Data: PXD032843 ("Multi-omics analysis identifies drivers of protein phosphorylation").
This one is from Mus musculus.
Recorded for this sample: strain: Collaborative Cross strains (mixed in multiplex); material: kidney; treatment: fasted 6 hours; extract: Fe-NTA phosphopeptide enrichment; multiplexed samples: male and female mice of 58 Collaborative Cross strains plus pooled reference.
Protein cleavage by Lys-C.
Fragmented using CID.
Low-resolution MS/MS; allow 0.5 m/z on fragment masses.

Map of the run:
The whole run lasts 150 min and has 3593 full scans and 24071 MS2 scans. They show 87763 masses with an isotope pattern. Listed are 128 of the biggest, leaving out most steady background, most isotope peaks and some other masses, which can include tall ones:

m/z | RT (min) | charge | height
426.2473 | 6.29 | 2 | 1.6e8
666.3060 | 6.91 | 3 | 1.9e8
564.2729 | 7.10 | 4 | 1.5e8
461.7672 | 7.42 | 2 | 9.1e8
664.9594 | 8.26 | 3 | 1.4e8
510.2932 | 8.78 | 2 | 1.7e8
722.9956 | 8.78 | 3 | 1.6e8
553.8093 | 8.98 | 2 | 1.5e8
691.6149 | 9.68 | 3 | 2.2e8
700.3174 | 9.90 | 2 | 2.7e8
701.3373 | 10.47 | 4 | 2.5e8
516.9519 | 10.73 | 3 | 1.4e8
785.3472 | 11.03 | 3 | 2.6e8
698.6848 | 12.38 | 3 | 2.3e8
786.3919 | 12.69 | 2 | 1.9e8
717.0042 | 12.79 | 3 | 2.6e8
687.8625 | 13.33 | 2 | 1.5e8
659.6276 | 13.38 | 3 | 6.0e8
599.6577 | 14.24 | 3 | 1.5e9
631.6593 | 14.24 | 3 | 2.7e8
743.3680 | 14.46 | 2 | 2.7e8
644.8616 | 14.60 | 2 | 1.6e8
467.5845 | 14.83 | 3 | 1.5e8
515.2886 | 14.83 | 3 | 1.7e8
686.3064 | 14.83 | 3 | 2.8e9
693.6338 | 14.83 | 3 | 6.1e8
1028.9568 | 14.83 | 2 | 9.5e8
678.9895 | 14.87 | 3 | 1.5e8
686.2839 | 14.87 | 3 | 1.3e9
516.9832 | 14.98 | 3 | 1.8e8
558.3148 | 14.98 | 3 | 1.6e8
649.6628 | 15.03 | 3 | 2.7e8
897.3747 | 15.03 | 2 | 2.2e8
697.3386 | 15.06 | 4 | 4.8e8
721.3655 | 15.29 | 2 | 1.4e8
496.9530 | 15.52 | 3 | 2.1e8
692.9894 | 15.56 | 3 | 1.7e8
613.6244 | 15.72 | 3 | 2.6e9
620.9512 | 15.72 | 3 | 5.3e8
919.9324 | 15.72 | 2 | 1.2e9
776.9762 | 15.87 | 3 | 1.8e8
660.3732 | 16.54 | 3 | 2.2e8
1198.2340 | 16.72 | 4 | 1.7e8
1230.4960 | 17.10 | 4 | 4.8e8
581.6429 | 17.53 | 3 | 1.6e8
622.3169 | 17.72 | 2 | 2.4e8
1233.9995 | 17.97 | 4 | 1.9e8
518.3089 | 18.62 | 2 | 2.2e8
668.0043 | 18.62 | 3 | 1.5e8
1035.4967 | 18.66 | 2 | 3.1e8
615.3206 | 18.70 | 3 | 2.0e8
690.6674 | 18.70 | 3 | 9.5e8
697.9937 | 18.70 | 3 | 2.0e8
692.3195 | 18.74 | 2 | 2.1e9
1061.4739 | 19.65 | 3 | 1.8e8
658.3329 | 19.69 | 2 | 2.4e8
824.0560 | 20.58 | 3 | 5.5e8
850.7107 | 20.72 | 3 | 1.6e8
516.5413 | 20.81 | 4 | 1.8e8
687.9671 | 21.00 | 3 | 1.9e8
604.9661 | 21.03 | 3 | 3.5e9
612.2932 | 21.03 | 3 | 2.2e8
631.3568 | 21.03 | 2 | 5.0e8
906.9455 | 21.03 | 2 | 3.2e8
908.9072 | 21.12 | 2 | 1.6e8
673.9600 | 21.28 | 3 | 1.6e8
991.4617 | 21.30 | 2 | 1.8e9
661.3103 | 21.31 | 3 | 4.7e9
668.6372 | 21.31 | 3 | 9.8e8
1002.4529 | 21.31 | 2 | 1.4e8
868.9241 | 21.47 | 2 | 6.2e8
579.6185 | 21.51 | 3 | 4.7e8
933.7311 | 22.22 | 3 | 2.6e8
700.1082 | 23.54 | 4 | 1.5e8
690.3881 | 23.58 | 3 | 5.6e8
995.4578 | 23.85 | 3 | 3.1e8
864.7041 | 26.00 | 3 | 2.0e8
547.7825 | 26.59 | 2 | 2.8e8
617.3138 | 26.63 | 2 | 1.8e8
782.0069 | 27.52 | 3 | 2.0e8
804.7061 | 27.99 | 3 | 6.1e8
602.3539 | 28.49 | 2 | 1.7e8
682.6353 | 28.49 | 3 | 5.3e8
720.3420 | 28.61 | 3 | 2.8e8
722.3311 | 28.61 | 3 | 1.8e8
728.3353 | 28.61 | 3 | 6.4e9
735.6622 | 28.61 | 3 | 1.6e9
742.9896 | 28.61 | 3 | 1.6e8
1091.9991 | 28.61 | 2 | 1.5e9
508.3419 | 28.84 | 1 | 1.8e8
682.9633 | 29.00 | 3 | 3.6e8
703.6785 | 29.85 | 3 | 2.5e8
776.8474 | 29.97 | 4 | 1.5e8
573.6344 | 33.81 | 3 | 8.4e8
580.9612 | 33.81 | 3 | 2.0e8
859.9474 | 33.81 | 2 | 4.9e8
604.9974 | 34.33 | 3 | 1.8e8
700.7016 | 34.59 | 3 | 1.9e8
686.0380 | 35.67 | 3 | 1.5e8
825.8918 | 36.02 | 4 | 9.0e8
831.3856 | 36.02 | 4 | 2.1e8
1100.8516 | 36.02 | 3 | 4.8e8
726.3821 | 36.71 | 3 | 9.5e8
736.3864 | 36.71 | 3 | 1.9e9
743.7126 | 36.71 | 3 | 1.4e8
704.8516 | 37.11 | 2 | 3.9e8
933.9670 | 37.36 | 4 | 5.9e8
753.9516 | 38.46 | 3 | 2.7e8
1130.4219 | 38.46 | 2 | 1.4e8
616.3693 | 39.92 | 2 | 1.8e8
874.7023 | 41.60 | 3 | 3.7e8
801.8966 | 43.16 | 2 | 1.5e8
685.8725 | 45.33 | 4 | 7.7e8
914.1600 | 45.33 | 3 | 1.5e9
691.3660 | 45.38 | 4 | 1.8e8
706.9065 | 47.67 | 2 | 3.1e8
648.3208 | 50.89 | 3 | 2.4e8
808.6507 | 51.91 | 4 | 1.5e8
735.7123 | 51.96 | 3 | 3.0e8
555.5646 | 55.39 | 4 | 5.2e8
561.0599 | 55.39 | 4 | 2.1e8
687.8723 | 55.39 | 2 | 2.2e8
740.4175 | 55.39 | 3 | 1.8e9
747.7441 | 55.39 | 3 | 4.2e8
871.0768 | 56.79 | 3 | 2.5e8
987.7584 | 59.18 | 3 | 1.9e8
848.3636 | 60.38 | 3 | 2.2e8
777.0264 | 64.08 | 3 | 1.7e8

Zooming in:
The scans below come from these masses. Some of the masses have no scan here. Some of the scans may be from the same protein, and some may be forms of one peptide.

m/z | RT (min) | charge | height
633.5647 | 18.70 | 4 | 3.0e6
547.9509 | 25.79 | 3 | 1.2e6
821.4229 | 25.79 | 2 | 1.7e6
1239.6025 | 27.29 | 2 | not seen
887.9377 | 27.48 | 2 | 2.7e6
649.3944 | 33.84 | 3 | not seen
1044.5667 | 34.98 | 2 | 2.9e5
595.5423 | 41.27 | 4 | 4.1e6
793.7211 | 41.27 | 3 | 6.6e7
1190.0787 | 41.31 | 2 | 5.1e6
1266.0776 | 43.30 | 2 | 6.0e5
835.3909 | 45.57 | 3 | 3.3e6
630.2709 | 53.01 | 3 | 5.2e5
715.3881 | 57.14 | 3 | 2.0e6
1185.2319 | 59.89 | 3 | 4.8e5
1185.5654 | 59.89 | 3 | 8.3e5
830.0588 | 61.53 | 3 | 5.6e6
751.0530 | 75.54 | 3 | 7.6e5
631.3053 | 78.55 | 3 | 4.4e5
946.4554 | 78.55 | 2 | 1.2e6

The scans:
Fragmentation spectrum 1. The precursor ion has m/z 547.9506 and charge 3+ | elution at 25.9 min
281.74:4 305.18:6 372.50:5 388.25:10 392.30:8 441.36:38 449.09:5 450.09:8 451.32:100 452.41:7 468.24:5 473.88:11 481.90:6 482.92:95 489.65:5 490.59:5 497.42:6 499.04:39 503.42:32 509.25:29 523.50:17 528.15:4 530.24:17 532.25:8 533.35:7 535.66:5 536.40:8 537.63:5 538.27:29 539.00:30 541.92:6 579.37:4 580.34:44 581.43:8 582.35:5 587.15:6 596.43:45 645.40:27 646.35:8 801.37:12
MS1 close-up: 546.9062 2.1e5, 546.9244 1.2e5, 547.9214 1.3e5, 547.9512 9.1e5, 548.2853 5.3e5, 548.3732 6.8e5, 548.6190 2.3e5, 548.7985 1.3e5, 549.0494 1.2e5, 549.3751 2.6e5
Top hit: [+304.2071]-PGSVS[+79.9663]SYEK[+304.2071]
Match confidence: tentative
Lower-ranked matches: [+304.2071]-PGSVSS[+79.9663]YEK[+304.2071] - tentative; [+304.2071]-PGS[+79.9663]VSSYEK[+304.2071] - doubtful; [+304.2071]-PGSVSSY[+79.9663]EK[+304.2071] - doubtful
Localization is not certain.
From: Protein kinase C and casein kinase substrate in neurons 2 (Pacsin2, A0A2R8W6S4)
Peak identities (best match):
281.74 4 ?
305.18 6 ?
372.50 5 ?
388.25 10 ?
392.30 8 ?
441.36 38 b6-18(2+) or b2-18
449.09 5 ?
450.09 8 ?
451.32 100 y1
452.41 7 y1 isotope
468.24 5 ?
473.88 11 ?
481.90 6 ?
482.92 95 b7-98(2+)
489.65 5 ?
490.59 5 ?
497.42 6 ?
499.04 39 y5(2+)
503.42 32 ?
509.25 29 ?
523.50 17 ?
528.15 4 ?
530.24 17 ?
532.25 8 ?
533.35 7 ?
535.66 5 ?
536.40 8 ?
537.63 5 ?
538.27 29 ?
539.00 30 ?
541.92 6 ?
579.37 4 ?
580.34 44 y2
581.43 8 y2 isotope
582.35 5 ?
587.15 6 ?
596.43 45 b8(2+)
645.40 27 b4
646.35 8 b4 isotope
801.37 12 b6-98

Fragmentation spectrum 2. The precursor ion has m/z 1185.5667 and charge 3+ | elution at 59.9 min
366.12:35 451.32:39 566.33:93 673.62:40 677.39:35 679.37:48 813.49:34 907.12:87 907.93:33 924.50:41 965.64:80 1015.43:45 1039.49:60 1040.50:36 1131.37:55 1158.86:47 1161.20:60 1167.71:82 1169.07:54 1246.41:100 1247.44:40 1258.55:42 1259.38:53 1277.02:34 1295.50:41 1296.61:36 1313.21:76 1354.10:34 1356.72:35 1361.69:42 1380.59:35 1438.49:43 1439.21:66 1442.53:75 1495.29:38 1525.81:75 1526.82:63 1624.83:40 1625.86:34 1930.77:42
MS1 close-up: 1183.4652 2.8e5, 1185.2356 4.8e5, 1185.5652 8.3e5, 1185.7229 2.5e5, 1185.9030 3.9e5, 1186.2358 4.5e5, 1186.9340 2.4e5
Top hit: [+304.2071]-GTDVS[+79.9663]SAEDPVESTAVVTEQQDNMIDK[+304.2071] at M+1
Match confidence: doubtful
Lower-ranked matches: [+304.2071]-GTDVSS[+79.9663]AEDPVESTAVVTEQQDNMIDK[+304.2071] at M+1 - doubtful; [+304.2071]-GTDVSS[+79.9663]AEDPVESTAVVTEQ[+0.9840]QDNMIDK[+304.2071] - doubtful; [+304.2071]-GTDVSS[+79.9663]AEDPVESTAVVTEQQ[+0.9840]DNMIDK[+304.2071] - doubtful
From: Cordon-bleu protein-like 1 (Cobll1, Q3UMF0)
Peak identities (best match):
366.12 35 ?
451.32 39 y1
566.33 93 y2
673.62 40 ?
677.39 35 b4
679.37 48 y3
813.49 34 ?
907.12 87 b15-18(2+)
907.93 33 ?
924.50 41 y5
965.64 80 b16(2+)
1015.43 45 b17(2+)
1039.49 60 y6
1040.50 36 y6 isotope
1131.37 55 b8
1158.86 47 ?
1161.20 60 ?
1167.71 82 y7
1169.07 54 ?
1246.41 100 b9
1247.44 40 b9 isotope
1258.55 42 b21(2+)
1259.38 53 ?
1277.02 34 y20(2+)
1295.50 41 y8
1296.61 36 y8 isotope
1313.21 76 ?
1354.10 34 ?
1356.72 35 ?
1361.69 42 ?
1380.59 35 ?
1438.49 43 b24(2+)
1439.21 66 y23(2+)
1442.53 75 b11
1495.29 38 ?
1525.81 75 y10
1526.82 63 y10 isotope
1624.83 40 y11
1625.86 34 y11 isotope
1930.77 42 ?

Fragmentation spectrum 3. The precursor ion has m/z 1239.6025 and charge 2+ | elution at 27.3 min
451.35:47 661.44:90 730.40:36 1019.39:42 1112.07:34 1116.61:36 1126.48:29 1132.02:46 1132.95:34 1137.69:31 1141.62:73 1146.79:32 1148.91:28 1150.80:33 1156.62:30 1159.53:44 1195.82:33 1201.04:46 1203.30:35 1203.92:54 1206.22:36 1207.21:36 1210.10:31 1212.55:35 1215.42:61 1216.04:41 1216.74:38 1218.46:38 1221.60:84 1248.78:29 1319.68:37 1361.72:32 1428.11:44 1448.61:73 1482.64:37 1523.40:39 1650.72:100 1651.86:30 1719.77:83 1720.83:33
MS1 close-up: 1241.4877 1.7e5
Top hit: [+304.2071]-DEVQNEGTAAESDS[+79.9663]PLK[+304.2071]
Match confidence: confident
From: Cell cycle and apoptosis regulator protein 2 (Ccar2, Q8VDP4)
Peak identities:
451.35 47 y1
661.44 90 y3
730.40 36 y11(2+) or y4-98
1019.39 42 b6
1112.07 34 ?
1116.61 36 ?
1126.48 29 ?
1132.02 46 ?
1132.95 34 ?
1137.69 31 ?
1141.62 73 ?
1146.79 32 ?
1148.91 28 ?
1150.80 33 ?
1156.62 30 ?
1159.53 44 y7
1195.82 33 ?
1201.04 46 ?
1203.30 35 ?
1203.92 54 ?
1206.22 36 ?
1207.21 36 ?
1210.10 31 ?
1212.55 35 ?
1215.42 61 ?
1216.04 41 ?
1216.74 38 ?
1218.46 38 ?
1221.60 84 ?
1248.78 29 b9
1319.68 37 b10
1361.72 32 y11-98
1428.11 44 ?
1448.61 73 b11
1482.64 37 ?
1523.40 39 ?
1650.72 100 b13
1651.86 30 b13 isotope
1719.77 83 b14-98
1720.83 33 b14-98 isotope

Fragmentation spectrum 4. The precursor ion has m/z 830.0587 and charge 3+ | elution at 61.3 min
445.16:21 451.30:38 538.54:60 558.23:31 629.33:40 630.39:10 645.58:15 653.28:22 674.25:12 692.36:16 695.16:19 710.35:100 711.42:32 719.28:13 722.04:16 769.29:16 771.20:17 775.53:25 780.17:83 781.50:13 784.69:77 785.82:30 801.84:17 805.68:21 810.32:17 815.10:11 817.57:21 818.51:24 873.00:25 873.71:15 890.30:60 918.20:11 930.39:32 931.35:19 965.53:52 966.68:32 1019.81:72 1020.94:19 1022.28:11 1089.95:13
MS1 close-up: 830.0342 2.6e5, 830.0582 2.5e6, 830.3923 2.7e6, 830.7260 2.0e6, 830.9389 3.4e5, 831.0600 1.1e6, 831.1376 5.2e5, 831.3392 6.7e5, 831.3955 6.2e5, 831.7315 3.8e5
Top hit: [+42.0106]-MEAALADGEPDRSS[+79.9663]LLGDSK[+304.2071]
Match confidence: leaning
Lower-ranked matches: [+42.0106]-MEAALADGEPDRS[+79.9663]SLLGDSK[+304.2071] - doubtful
Localization is not certain.
From: Oxysterol-binding protein-related protein 8 (Osbpl8, B9EJ86)
Peak identities (best match):
445.16 21 b4
451.30 38 y1
538.54 60 ?
558.23 31 b5
629.33 40 b6
630.39 10 b6 isotope
645.58 15 ?
653.28 22 y3
674.25 12 ?
692.36 16 y4-18
695.16 19 ?
710.35 100 y4
711.42 32 y4 isotope
719.28 13 ?
722.04 16 ?
769.29 16 ?
771.20 17 ?
775.53 25 ?
780.17 83 y11(2+)
781.50 13 ?
784.69 77 b15-98(2+)
785.82 30 ?
801.84 17 ?
805.68 21 ?
810.32 17 ?
815.10 11 ?
817.57 21 ?
818.51 24 ?
873.00 25 y13(2+)
873.71 15 ?
890.30 60 b16(2+)
918.20 11 ?
930.39 32 b9 or y14(2+)
931.35 19 ?
965.53 52 ?
966.68 32 ?
1019.81 72 b19(2+)
1020.94 19 ?
1022.28 11 ?
1089.95 13 ?

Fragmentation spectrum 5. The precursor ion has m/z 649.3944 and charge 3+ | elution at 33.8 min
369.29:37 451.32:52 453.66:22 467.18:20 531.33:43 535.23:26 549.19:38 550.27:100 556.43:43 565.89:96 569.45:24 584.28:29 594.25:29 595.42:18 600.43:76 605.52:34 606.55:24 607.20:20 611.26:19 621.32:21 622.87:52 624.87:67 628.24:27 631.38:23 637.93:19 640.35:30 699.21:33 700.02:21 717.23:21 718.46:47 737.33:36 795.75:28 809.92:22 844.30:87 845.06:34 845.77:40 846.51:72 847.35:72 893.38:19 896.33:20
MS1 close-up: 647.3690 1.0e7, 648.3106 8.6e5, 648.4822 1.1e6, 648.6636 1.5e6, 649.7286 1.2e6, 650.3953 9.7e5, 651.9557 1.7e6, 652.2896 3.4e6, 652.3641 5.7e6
Top hit: [+304.2071]-K[+304.2071]PVQS[+79.9663]GPLK[+304.2071]
Match confidence: confident
From: MICOS complex subunit Mic60 (Immt, Q8CAQ8)
Peak identities:
369.29 37 b1(2+)
451.32 52 y1
453.66 22 ?
467.18 20 ?
531.33 43 b4(2+)
535.23 26 ?
549.19 38 ?
550.27 100 ?
556.43 43 ?
565.89 96 b5-98(2+)
569.45 24 ?
584.28 29 ?
594.25 29 b6-98(2+)
595.42 18 ?
600.43 76 ?
605.52 34 y8(2+)
606.55 24 ?
607.20 20 ?
611.26 19 ?
621.32 21 ?
622.87 52 ?
624.87 67 ?
628.24 27 ?
631.38 23 ?
637.93 19 ?
640.35 30 ?
699.21 33 ?
700.02 21 ?
717.23 21 ?
718.46 47 y4
737.33 36 b1
795.75 28 ?
809.92 22 ?
844.30 87 ?
845.06 34 ?
845.77 40 ?
846.51 72 ?
847.35 72 ?
893.38 19 ?
896.33 20 ?

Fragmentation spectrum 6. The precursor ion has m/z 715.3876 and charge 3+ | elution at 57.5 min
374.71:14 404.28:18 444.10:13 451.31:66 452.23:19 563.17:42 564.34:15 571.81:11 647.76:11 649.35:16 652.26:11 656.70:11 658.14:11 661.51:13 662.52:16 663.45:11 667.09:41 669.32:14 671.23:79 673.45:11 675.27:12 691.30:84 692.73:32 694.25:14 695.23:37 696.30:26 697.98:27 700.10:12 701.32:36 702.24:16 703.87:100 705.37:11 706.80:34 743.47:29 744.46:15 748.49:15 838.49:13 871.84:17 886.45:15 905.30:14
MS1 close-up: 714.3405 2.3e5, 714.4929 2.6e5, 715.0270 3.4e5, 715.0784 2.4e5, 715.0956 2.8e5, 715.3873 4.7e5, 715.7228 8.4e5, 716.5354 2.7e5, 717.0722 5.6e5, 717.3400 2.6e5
Top hit: [+304.2071]-VPELPNTSSS[+79.9663]PSLK[+304.2071]
Match confidence: leaning
Lower-ranked matches: [+304.2071]-VPELPNTSS[+79.9663]SPSLK[+304.2071] - doubtful
Localization is not certain.
From: Transcription factor SOX-13 (Sox13, Q04891)
Peak identities (best match):
374.71 14 y4(2+)
404.28 18 b1
444.10 13 ?
451.31 66 y1
452.23 19 y1 isotope
563.17 42 ?
564.34 15 ?
571.81 11 b8(2+)
647.76 11 ?
649.35 16 ?
652.26 11 ?
656.70 11 ?
658.14 11 ?
661.51 13 ?
662.52 16 ?
663.45 11 ?
667.09 41 ?
669.32 14 ?
671.23 79 ?
673.45 11 ?
675.27 12 ?
691.30 84 ?
692.73 32 ?
694.25 14 ?
695.23 37 ?
696.30 26 ?
697.98 27 ?
700.10 12 ?
701.32 36 y10(2+)
702.24 16 ?
703.87 100 ?
705.37 11 ?
706.80 34 ?
743.47 29 b4
744.46 15 b4 isotope
748.49 15 y4
838.49 13 b13-18(2+)
871.84 17 ?
886.45 15 ?
905.30 14 ?

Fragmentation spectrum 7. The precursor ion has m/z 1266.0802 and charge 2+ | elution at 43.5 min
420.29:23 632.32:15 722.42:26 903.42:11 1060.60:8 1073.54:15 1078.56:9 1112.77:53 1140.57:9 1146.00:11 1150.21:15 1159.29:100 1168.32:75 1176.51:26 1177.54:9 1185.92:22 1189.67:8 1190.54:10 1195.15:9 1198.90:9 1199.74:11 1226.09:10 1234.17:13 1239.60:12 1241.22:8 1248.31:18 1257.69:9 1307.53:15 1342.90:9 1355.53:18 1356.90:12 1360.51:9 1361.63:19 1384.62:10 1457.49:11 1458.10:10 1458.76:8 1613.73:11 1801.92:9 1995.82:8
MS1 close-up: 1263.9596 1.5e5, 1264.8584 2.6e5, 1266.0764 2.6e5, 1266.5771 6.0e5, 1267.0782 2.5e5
Top hit: [+304.2071]-DPDSALGIS[+79.9663]DGETS[+79.9663]PSSK[+304.2071]
Match confidence: leaning
Lower-ranked matches: [+304.2071]-DPDSALGIS[+79.9663]DGET[+79.9663]SPSSK[+304.2071] - doubtful
Localization is not certain.
From: Cordon-bleu protein-like 1 (Cobll1, Q3UMF0)
Peak identities (best match):
420.29 23 b1
632.32 15 b3
722.42 26 y4
903.42 11 b6
1060.60 8 ?
1073.54 15 b8
1078.56 9 y8-98
1112.77 53 ?
1140.57 9 ?
1146.00 11 ?
1150.21 15 ?
1159.29 100 ?
1168.32 75 ?
1176.51 26 y8
1177.54 9 y8 isotope
1185.92 22 ?
1189.67 8 ?
1190.54 10 ?
1195.15 9 ?
1198.90 9 ?
1199.74 11 ?
1226.09 10 ?
1234.17 13 ?
1239.60 12 ?
1241.22 8 ?
1248.31 18 ?
1257.69 9 ?
1307.53 15 ?
1342.90 9 ?
1355.53 18 b10
1356.90 12 ?
1360.51 9 y10-98
1361.63 19 ?
1384.62 10 a11
1457.49 11 ?
1458.10 10 ?
1458.76 8 ?
1613.73 11 ?
1801.92 9 y15-98
1995.82 8 ?

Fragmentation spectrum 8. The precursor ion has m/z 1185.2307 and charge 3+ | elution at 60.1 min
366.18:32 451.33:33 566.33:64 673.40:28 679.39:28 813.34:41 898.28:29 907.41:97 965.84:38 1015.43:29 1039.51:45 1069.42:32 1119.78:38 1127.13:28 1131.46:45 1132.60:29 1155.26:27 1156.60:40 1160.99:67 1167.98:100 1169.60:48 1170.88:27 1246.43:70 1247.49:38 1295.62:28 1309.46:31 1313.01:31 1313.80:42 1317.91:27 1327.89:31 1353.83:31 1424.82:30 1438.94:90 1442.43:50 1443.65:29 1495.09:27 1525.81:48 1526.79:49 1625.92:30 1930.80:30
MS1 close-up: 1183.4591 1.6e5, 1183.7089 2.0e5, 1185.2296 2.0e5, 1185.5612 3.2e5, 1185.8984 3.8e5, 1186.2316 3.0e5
Top hit: [+304.2071]-GTDVS[+79.9663]SAEDPVESTAVVTEQQDNMIDK[+304.2071]
Match confidence: tentative
Lower-ranked matches: [+304.2071]-GTDVSS[+79.9663]AEDPVESTAVVTEQQDNMIDK[+304.2071] - doubtful; [+304.2071]-GT[+79.9663]DVSSAEDPVESTAVVTEQQDNMIDK[+304.2071] - doubtful
Localization is not certain.
From: Cordon-bleu protein-like 1 (Cobll1, Q3UMF0)
Peak identities (best match):
366.18 32 ?
451.33 33 y1
566.33 64 y2
673.40 28 ?
679.39 28 y3
813.34 41 ?
898.28 29 y13(2+)
907.41 97 ?
965.84 38 b16(2+) or b17-98(2+)
1015.43 29 b17(2+)
1039.51 45 y6
1069.42 32 ?
1119.78 38 ?
1127.13 28 ?
1131.46 45 b8
1132.60 29 b8 isotope
1155.26 27 ?
1156.60 40 ?
1160.99 67 ?
1167.98 100 ?
1169.60 48 ?
1170.88 27 ?
1246.43 70 b9
1247.49 38 b9 isotope
1295.62 28 y8
1309.46 31 ?
1313.01 31 ?
1313.80 42 ?
1317.91 27 ?
1327.89 31 ?
1353.83 31 ?
1424.82 30 y9
1438.94 90 y23(2+)
1442.43 50 ?
1443.65 29 ?
1495.09 27 b25(2+)
1525.81 48 y10
1526.79 49 y10 isotope
1625.92 30 ?
1930.80 30 b17-98

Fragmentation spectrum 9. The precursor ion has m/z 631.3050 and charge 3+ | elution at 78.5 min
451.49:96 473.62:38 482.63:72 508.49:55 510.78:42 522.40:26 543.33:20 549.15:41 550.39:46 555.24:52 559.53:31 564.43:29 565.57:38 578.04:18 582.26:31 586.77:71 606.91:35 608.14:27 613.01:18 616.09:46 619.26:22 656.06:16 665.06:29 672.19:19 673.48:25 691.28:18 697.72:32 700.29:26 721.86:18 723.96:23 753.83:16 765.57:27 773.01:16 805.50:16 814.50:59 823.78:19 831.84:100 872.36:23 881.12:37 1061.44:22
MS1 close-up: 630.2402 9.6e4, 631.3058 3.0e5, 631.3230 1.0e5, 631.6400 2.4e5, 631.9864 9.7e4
Top hit: [+304.2071]-NLS[+79.9663]FTNPGLDTTDL
Match confidence: tentative
Lower-ranked matches: [+304.2071]-NLSFT[+79.9663]NPGLDTTDL - doubtful
Localization is not certain.
From: Cadherin-related family member 2 (Cdhr2, E9Q7P9), if the peptide is right
Peak identities (best match):
451.49 96 ?
473.62 38 ?
482.63 72 ?
508.49 55 ?
510.78 42 ?
522.40 26 ?
543.33 20 ?
549.15 41 ?
550.39 46 ?
555.24 52 ?
559.53 31 b8-98(2+)
564.43 29 y5
565.57 38 ?
578.04 18 ?
582.26 31 ?
586.77 71 ?
606.91 35 ?
608.14 27 ?
613.01 18 ?
616.09 46 b9-98(2+)
619.26 22 ?
656.06 16 b9-18(2+)
665.06 29 b9(2+)
672.19 19 ?
673.48 25 b10-98(2+)
691.28 18 ?
697.72 32 ?
700.29 26 ?
721.86 18 ?
723.96 23 b11-98(2+)
753.83 16 ?
765.57 27 ?
773.01 16 b11(2+)
805.50 16 ?
814.50 59 ?
823.78 19 b12(2+)
831.84 100 ?
872.36 23 ?
881.12 37 b13(2+)
1061.44 22 b6

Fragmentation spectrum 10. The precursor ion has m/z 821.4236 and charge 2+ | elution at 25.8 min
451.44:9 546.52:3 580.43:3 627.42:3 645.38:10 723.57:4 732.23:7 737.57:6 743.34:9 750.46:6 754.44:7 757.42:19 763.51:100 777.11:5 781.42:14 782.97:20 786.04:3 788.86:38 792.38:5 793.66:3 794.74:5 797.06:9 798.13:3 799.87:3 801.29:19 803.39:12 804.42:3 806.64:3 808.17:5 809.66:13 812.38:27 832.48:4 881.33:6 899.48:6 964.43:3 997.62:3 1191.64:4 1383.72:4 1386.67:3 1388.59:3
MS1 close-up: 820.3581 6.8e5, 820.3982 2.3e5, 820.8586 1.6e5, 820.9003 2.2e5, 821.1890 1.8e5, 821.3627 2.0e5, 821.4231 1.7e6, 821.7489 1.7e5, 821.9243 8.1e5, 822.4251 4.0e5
Top hit: [+304.2071]-PGSVSS[+79.9663]YEK[+304.2071]
Match confidence: fairly confident
Lower-ranked matches: [+304.2071]-PGSVS[+79.9663]SYEK[+304.2071] - doubtful
Localization is not certain.
From: Protein kinase C and casein kinase substrate in neurons 2 (Pacsin2, A0A2R8W6S4)
Peak identities (best match):
451.44 9 y1
546.52 3 b3
580.43 3 y2
627.42 3 b4-18
645.38 10 b4
723.57 4 ?
732.23 7 b5
737.57 6 ?
743.34 9 y3
750.46 6 ?
754.44 7 ?
757.42 19 ?
763.51 100 ?
777.11 5 ?
781.42 14 ?
782.97 20 ?
786.04 3 ?
788.86 38 ?
792.38 5 ?
793.66 3 ?
794.74 5 ?
797.06 9 ?
798.13 3 ?
799.87 3 ?
801.29 19 b6-98
803.39 12 ?
804.42 3 ?
806.64 3 ?
808.17 5 ?
809.66 13 ?
812.38 27 ?
832.48 4 ?
881.33 6 b6-18
899.48 6 ?
964.43 3 b7-98
997.62 3 y5
1191.64 4 b8
1383.72 4 ?
1386.67 3 ?
1388.59 3 ?

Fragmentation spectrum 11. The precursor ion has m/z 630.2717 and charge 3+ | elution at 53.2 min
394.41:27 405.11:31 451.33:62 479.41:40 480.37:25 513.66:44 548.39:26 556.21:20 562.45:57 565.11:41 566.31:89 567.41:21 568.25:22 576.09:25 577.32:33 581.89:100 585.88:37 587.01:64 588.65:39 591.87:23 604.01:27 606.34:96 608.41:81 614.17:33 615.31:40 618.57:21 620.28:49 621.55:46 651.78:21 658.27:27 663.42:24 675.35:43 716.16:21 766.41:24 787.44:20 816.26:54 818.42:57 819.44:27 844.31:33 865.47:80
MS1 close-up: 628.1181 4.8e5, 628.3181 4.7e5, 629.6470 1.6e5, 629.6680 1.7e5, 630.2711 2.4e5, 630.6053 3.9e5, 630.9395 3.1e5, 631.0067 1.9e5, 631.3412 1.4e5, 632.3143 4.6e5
Top hit: [+304.2071]-FTYAGIDC[+57.0215]S[+79.9663]AEEAA
Match confidence: tentative
From: Angiopoietin-1 receptor (Tek, Q02858), if the peptide is right
Peak identities:
394.41 27 b4(2+)
405.11 31 ?
451.33 62 ?
479.41 40 ?
480.37 25 ?
513.66 44 ?
548.39 26 ?
556.21 20 ?
562.45 57 ?
565.11 41 ?
566.31 89 ?
567.41 21 ?
568.25 22 ?
576.09 25 ?
577.32 33 ?
581.89 100 ?
585.88 37 ?
587.01 64 ?
588.65 39 ?
591.87 23 ?
604.01 27 ?
606.34 96 ?
608.41 81 ?
614.17 33 ?
615.31 40 ?
618.57 21 ?
620.28 49 ?
621.55 46 ?
651.78 21 b9-98(2+)
658.27 27 ?
663.42 24 ?
675.35 43 ?
716.16 21 ?
766.41 24 ?
787.44 20 b4
816.26 54 ?
818.42 57 ?
819.44 27 ?
844.31 33 b5
865.47 80 ?

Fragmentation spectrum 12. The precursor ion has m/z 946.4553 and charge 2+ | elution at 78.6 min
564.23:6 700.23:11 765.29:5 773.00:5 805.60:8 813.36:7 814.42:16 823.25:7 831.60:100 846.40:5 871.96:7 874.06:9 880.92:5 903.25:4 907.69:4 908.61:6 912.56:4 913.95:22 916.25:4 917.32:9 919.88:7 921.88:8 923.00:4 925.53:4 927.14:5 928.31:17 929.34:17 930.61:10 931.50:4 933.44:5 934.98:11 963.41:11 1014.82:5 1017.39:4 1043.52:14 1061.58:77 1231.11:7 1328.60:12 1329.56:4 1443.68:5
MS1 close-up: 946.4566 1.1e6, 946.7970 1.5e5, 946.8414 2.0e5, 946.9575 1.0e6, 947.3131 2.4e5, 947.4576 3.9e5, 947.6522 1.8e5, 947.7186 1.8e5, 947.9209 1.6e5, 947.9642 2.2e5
Top hit: [+304.2071]-NLS[+79.9663]FTNPGLDTTDL
Match confidence: fairly confident
From: Cadherin-related family member 2 (Cdhr2, E9Q7P9)
Peak identities:
564.23 6 y5
700.23 11 ?
765.29 5 ?
773.00 5 ?
805.60 8 ?
813.36 7 y8-18
814.42 16 ?
823.25 7 ?
831.60 100 y8
846.40 5 b4
871.96 7 ?
874.06 9 ?
880.92 5 ?
903.25 4 ?
907.69 4 ?
908.61 6 ?
912.56 4 ?
913.95 22 ?
916.25 4 ?
917.32 9 ?
919.88 7 ?
921.88 8 ?
923.00 4 ?
925.53 4 ?
927.14 5 ?
928.31 17 y9-17
929.34 17 ?
930.61 10 b5-17
931.50 4 b5-17 isotope
933.44 5 ?
934.98 11 ?
963.41 11 b6-98
1014.82 5 ?
1017.39 4 ?
1043.52 14 b6-18
1061.58 77 b6
1231.11 7 ?
1328.60 12 b9
1329.56 4 b9 isotope
1443.68 5 b10

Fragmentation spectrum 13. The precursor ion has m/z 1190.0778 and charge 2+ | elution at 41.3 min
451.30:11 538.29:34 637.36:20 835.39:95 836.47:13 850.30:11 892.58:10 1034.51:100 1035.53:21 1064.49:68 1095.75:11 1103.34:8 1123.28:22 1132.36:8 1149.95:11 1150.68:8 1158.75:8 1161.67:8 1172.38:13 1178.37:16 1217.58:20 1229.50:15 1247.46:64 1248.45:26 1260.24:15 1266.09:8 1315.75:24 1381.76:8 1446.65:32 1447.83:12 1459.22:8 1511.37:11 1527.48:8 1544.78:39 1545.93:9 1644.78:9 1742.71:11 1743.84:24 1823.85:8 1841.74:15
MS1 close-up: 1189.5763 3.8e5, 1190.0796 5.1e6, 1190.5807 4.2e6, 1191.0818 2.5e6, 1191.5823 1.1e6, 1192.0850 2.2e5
Top hit: [+304.2071]-ATWGDGGDNS[+79.9663]PSNVVSK[+304.2071]
Match confidence: confident
From: Synaptosomal-associated protein 23 (Snap23, O09044)
Peak identities:
451.30 11 y1
538.29 34 y2
637.36 20 y3
835.39 95 b5
836.47 13 b5 isotope
850.30 11 ?
892.58 10 b6
1034.51 100 y7
1035.53 21 y7 isotope
1064.49 68 b8
1095.75 11 ?
1103.34 8 ?
1123.28 22 ?
1132.36 8 ?
1149.95 11 ?
1150.68 8 ?
1158.75 8 ?
1161.67 8 ?
1172.38 13 ?
1178.37 16 b9
1217.58 20 y9-98
1229.50 15 ?
1247.46 64 b10-98
1248.45 26 b10-98 isotope
1260.24 15 ?
1266.09 8 ?
1315.75 24 y9
1381.76 8 ?
1446.65 32 y12-98
1447.83 12 y12-98 isotope
1459.22 8 ?
1511.37 11 ?
1527.48 8 y12-17
1544.78 39 y12
1545.93 9 y12 isotope
1644.78 9 b14-98
1742.71 11 b14
1743.84 24 b15-98
1823.85 8 b15-18
1841.74 15 b15

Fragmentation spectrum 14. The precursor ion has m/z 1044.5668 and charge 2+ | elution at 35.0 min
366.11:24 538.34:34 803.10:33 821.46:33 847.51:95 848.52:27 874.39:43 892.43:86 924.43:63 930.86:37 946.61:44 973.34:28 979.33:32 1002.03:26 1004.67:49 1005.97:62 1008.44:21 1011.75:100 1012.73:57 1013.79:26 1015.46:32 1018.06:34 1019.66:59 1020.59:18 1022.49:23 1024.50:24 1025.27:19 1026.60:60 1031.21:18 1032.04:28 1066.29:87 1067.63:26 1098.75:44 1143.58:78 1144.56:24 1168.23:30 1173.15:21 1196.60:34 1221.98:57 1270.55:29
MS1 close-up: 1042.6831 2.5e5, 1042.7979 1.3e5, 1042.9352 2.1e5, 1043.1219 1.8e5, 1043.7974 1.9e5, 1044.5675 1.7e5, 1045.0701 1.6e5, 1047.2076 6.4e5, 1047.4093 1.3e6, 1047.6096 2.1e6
Top hit: [+304.2071]-EQTASAPAT[+79.9663]PLVSK[+304.2071]
Match confidence: fairly confident
From: Cordon-bleu protein-like 1 (Cobll1, Q3UMF0)
Peak identities:
366.11 24 ?
538.34 34 y2
803.10 33 ?
821.46 33 b5
847.51 95 y5
848.52 27 y5 isotope
874.39 43 b6-18
892.43 86 b6
924.43 63 ?
930.86 37 ?
946.61 44 ?
973.34 28 ?
979.33 32 ?
1002.03 26 ?
1004.67 49 ?
1005.97 62 ?
1008.44 21 ?
1011.75 100 ?
1012.73 57 ?
1013.79 26 ?
1015.46 32 ?
1018.06 34 ?
1019.66 59 ?
1020.59 18 ?
1022.49 23 ?
1024.50 24 ?
1025.27 19 ?
1026.60 60 ?
1031.21 18 ?
1032.04 28 ?
1066.29 87 ?
1067.63 26 ?
1098.75 44 y8-98
1143.58 78 b9-98
1144.56 24 b9-98 isotope
1168.23 30 ?
1173.15 21 ?
1196.60 34 y8
1221.98 57 ?
1270.55 29 ?

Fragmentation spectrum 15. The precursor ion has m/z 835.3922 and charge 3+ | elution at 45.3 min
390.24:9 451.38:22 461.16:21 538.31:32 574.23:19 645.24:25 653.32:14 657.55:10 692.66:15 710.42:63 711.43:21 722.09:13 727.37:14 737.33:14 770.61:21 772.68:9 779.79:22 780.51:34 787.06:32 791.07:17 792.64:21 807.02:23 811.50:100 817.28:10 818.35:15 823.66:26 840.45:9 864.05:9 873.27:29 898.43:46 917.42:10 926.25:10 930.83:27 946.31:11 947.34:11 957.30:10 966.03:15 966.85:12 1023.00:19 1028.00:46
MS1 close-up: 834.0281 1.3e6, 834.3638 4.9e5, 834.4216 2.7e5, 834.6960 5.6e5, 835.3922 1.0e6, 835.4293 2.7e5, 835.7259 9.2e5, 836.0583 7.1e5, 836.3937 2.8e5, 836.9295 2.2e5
Top hit: [+42.0106]-M[+15.9949]EAALADGEPDRSS[+79.9663]LLGDSK[+304.2071]
Match confidence: tentative
Lower-ranked matches: [+42.0106]-M[+15.9949]EAALADGEPDRS[+79.9663]SLLGDSK[+304.2071] - tentative
Localization is not certain.
From: Oxysterol-binding protein-related protein 8 (Osbpl8, B9EJ86)
Peak identities (best match):
390.24 9 b3
451.38 22 y1
461.16 21 b4
538.31 32 y2
574.23 19 b5
645.24 25 b6
653.32 14 y3
657.55 10 ?
692.66 15 ?
710.42 63 y4
711.43 21 y4 isotope
722.09 13 ?
727.37 14 ?
737.33 14 ?
770.61 21 ?
772.68 9 y19(3+)
779.79 22 y11(2+)
780.51 34 ?
787.06 32 ?
791.07 17 ?
792.64 21 b15-98(2+)
807.02 23 ?
811.50 100 ?
817.28 10 b8
818.35 15 ?
823.66 26 ?
840.45 9 ?
864.05 9 ?
873.27 29 ?
898.43 46 ?
917.42 10 b17-18(2+) or y15-98(2+)
926.25 10 ?
930.83 27 ?
946.31 11 b9
947.34 11 ?
957.30 10 ?
966.03 15 y15(2+)
966.85 12 ?
1023.00 19 ?
1028.00 46 ?

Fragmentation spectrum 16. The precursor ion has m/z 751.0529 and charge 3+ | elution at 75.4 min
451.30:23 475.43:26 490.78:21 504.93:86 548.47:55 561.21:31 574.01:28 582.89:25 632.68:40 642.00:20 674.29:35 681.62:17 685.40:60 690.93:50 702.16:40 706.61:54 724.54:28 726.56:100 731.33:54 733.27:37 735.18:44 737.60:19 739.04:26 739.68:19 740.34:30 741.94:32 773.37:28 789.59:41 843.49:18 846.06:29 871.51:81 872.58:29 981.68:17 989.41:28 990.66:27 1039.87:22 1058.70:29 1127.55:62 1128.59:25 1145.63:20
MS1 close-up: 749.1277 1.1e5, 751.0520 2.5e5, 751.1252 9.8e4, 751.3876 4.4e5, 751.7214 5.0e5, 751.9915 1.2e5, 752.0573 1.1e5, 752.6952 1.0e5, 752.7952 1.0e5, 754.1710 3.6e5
Top hit: [+304.2071]-VAPLWHSS[+79.9663]SEVLSLADR
Match confidence: leaning
Lower-ranked matches: [+304.2071]-VAPLWHSSS[+79.9663]EVLSLADR - doubtful; [+304.2071]-VAPLWHS[+79.9663]SSEVLSLADR - doubtful
Localization is not certain.
From: Signal-induced proliferation-associated 1-like protein 1 (Sipa1l1, Q8C0T5)
Peak identities (best match):
451.30 23 ?
475.43 26 ?
490.78 21 ?
504.93 86 b6(2+)
548.47 55 b7(2+)
561.21 31 y5
574.01 28 ?
582.89 25 b8-98(2+)
632.68 40 ?
642.00 20 y12-98(2+)
674.29 35 y6
681.62 17 ?
685.40 60 b4
690.93 50 y12(2+) or b10-98(2+)
702.16 40 ?
706.61 54 ?
724.54 28 ?
726.56 100 ?
731.33 54 ?
733.27 37 ?
735.18 44 ?
737.60 19 ?
739.04 26 ?
739.68 19 b10(2+)
740.34 30 ?
741.94 32 ?
773.37 28 y7
789.59 41 b11(2+)
843.49 18 a5
846.06 29 b12(2+)
871.51 81 b5
872.58 29 b5 isotope
981.68 17 b15(2+)
989.41 28 y9
990.66 27 ?
1039.87 22 ?
1058.70 29 ?
1127.55 62 ?
1128.59 25 ?
1145.63 20 ?

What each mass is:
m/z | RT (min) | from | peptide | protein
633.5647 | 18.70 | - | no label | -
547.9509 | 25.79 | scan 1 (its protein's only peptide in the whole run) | [+304.2071]-PGSVS[+79.9663]SYEK[+304.2071] (site uncertain) | Pacsin2 (rests on one peptide)
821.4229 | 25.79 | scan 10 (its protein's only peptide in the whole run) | [+304.2071]-PGSVSS[+79.9663]YEK[+304.2071] (site uncertain) | Pacsin2 (rests on one peptide)
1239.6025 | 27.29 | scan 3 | [+304.2071]-DEVQNEGTAAESDS[+79.9663]PLK[+304.2071] | Ccar2
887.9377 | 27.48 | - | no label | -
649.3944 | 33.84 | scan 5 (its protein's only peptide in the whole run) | [+304.2071]-K[+304.2071]PVQS[+79.9663]GPLK[+304.2071] | Immt (rests on one peptide)
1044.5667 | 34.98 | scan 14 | [+304.2071]-EQTASAPAT[+79.9663]PLVSK[+304.2071] | Cobll1
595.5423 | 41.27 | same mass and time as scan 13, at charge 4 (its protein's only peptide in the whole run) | [+304.2071]-ATWGDGGDNS[+79.9663]PSNVVSK[+304.2071] | Snap23 (rests on one peptide)
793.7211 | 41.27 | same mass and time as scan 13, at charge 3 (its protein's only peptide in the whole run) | [+304.2071]-ATWGDGGDNS[+79.9663]PSNVVSK[+304.2071] | Snap23 (rests on one peptide)
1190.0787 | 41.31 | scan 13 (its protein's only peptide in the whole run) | [+304.2071]-ATWGDGGDNS[+79.9663]PSNVVSK[+304.2071] | Snap23 (rests on one peptide)
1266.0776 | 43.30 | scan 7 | [+304.2071]-DPDSALGIS[+79.9663]DGETS[+79.9663]PSSK[+304.2071] (site uncertain) | Cobll1
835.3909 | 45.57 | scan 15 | [+42.0106]-M[+15.9949]EAALADGEPDRSS[+79.9663]LLGDSK[+304.2071] (site uncertain) | Osbpl8
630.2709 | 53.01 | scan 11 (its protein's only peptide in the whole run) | [+304.2071]-FTYAGIDC[+57.0215]S[+79.9663]AEEAA (uncertain) | Tek, if the peptide is right (rests on one peptide)
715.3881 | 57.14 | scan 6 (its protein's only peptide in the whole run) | [+304.2071]-VPELPNTSSS[+79.9663]PSLK[+304.2071] (site uncertain) | Sox13 (rests on one peptide)
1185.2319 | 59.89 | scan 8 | [+304.2071]-GTDVS[+79.9663]SAEDPVESTAVVTEQQDNMIDK[+304.2071] (site uncertain) | Cobll1
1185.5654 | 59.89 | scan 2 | [+304.2071]-GTDVS[+79.9663]SAEDPVESTAVVTEQQDNMIDK[+304.2071] at M+1 (modification uncertain) | Cobll1
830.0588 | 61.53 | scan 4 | [+42.0106]-MEAALADGEPDRSS[+79.9663]LLGDSK[+304.2071] (site uncertain) | Osbpl8
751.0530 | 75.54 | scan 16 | [+304.2071]-VAPLWHSS[+79.9663]SEVLSLADR (site uncertain) | Sipa1l1
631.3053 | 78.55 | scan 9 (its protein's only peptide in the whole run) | [+304.2071]-NLS[+79.9663]FTNPGLDTTDL (only a guess) | Cdhr2, if the peptide is right (rests on one peptide)
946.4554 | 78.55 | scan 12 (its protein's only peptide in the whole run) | [+304.2071]-NLS[+79.9663]FTNPGLDTTDL | Cdhr2 (rests on one peptide)

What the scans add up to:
- Scans 2, 7, 8 and 14: 3 peptides of Cordon-bleu protein-like 1 (Cobll1, Q3UMF0). These scans cover residues 74-100, 296-309 and 538-555 of its 1273 residues.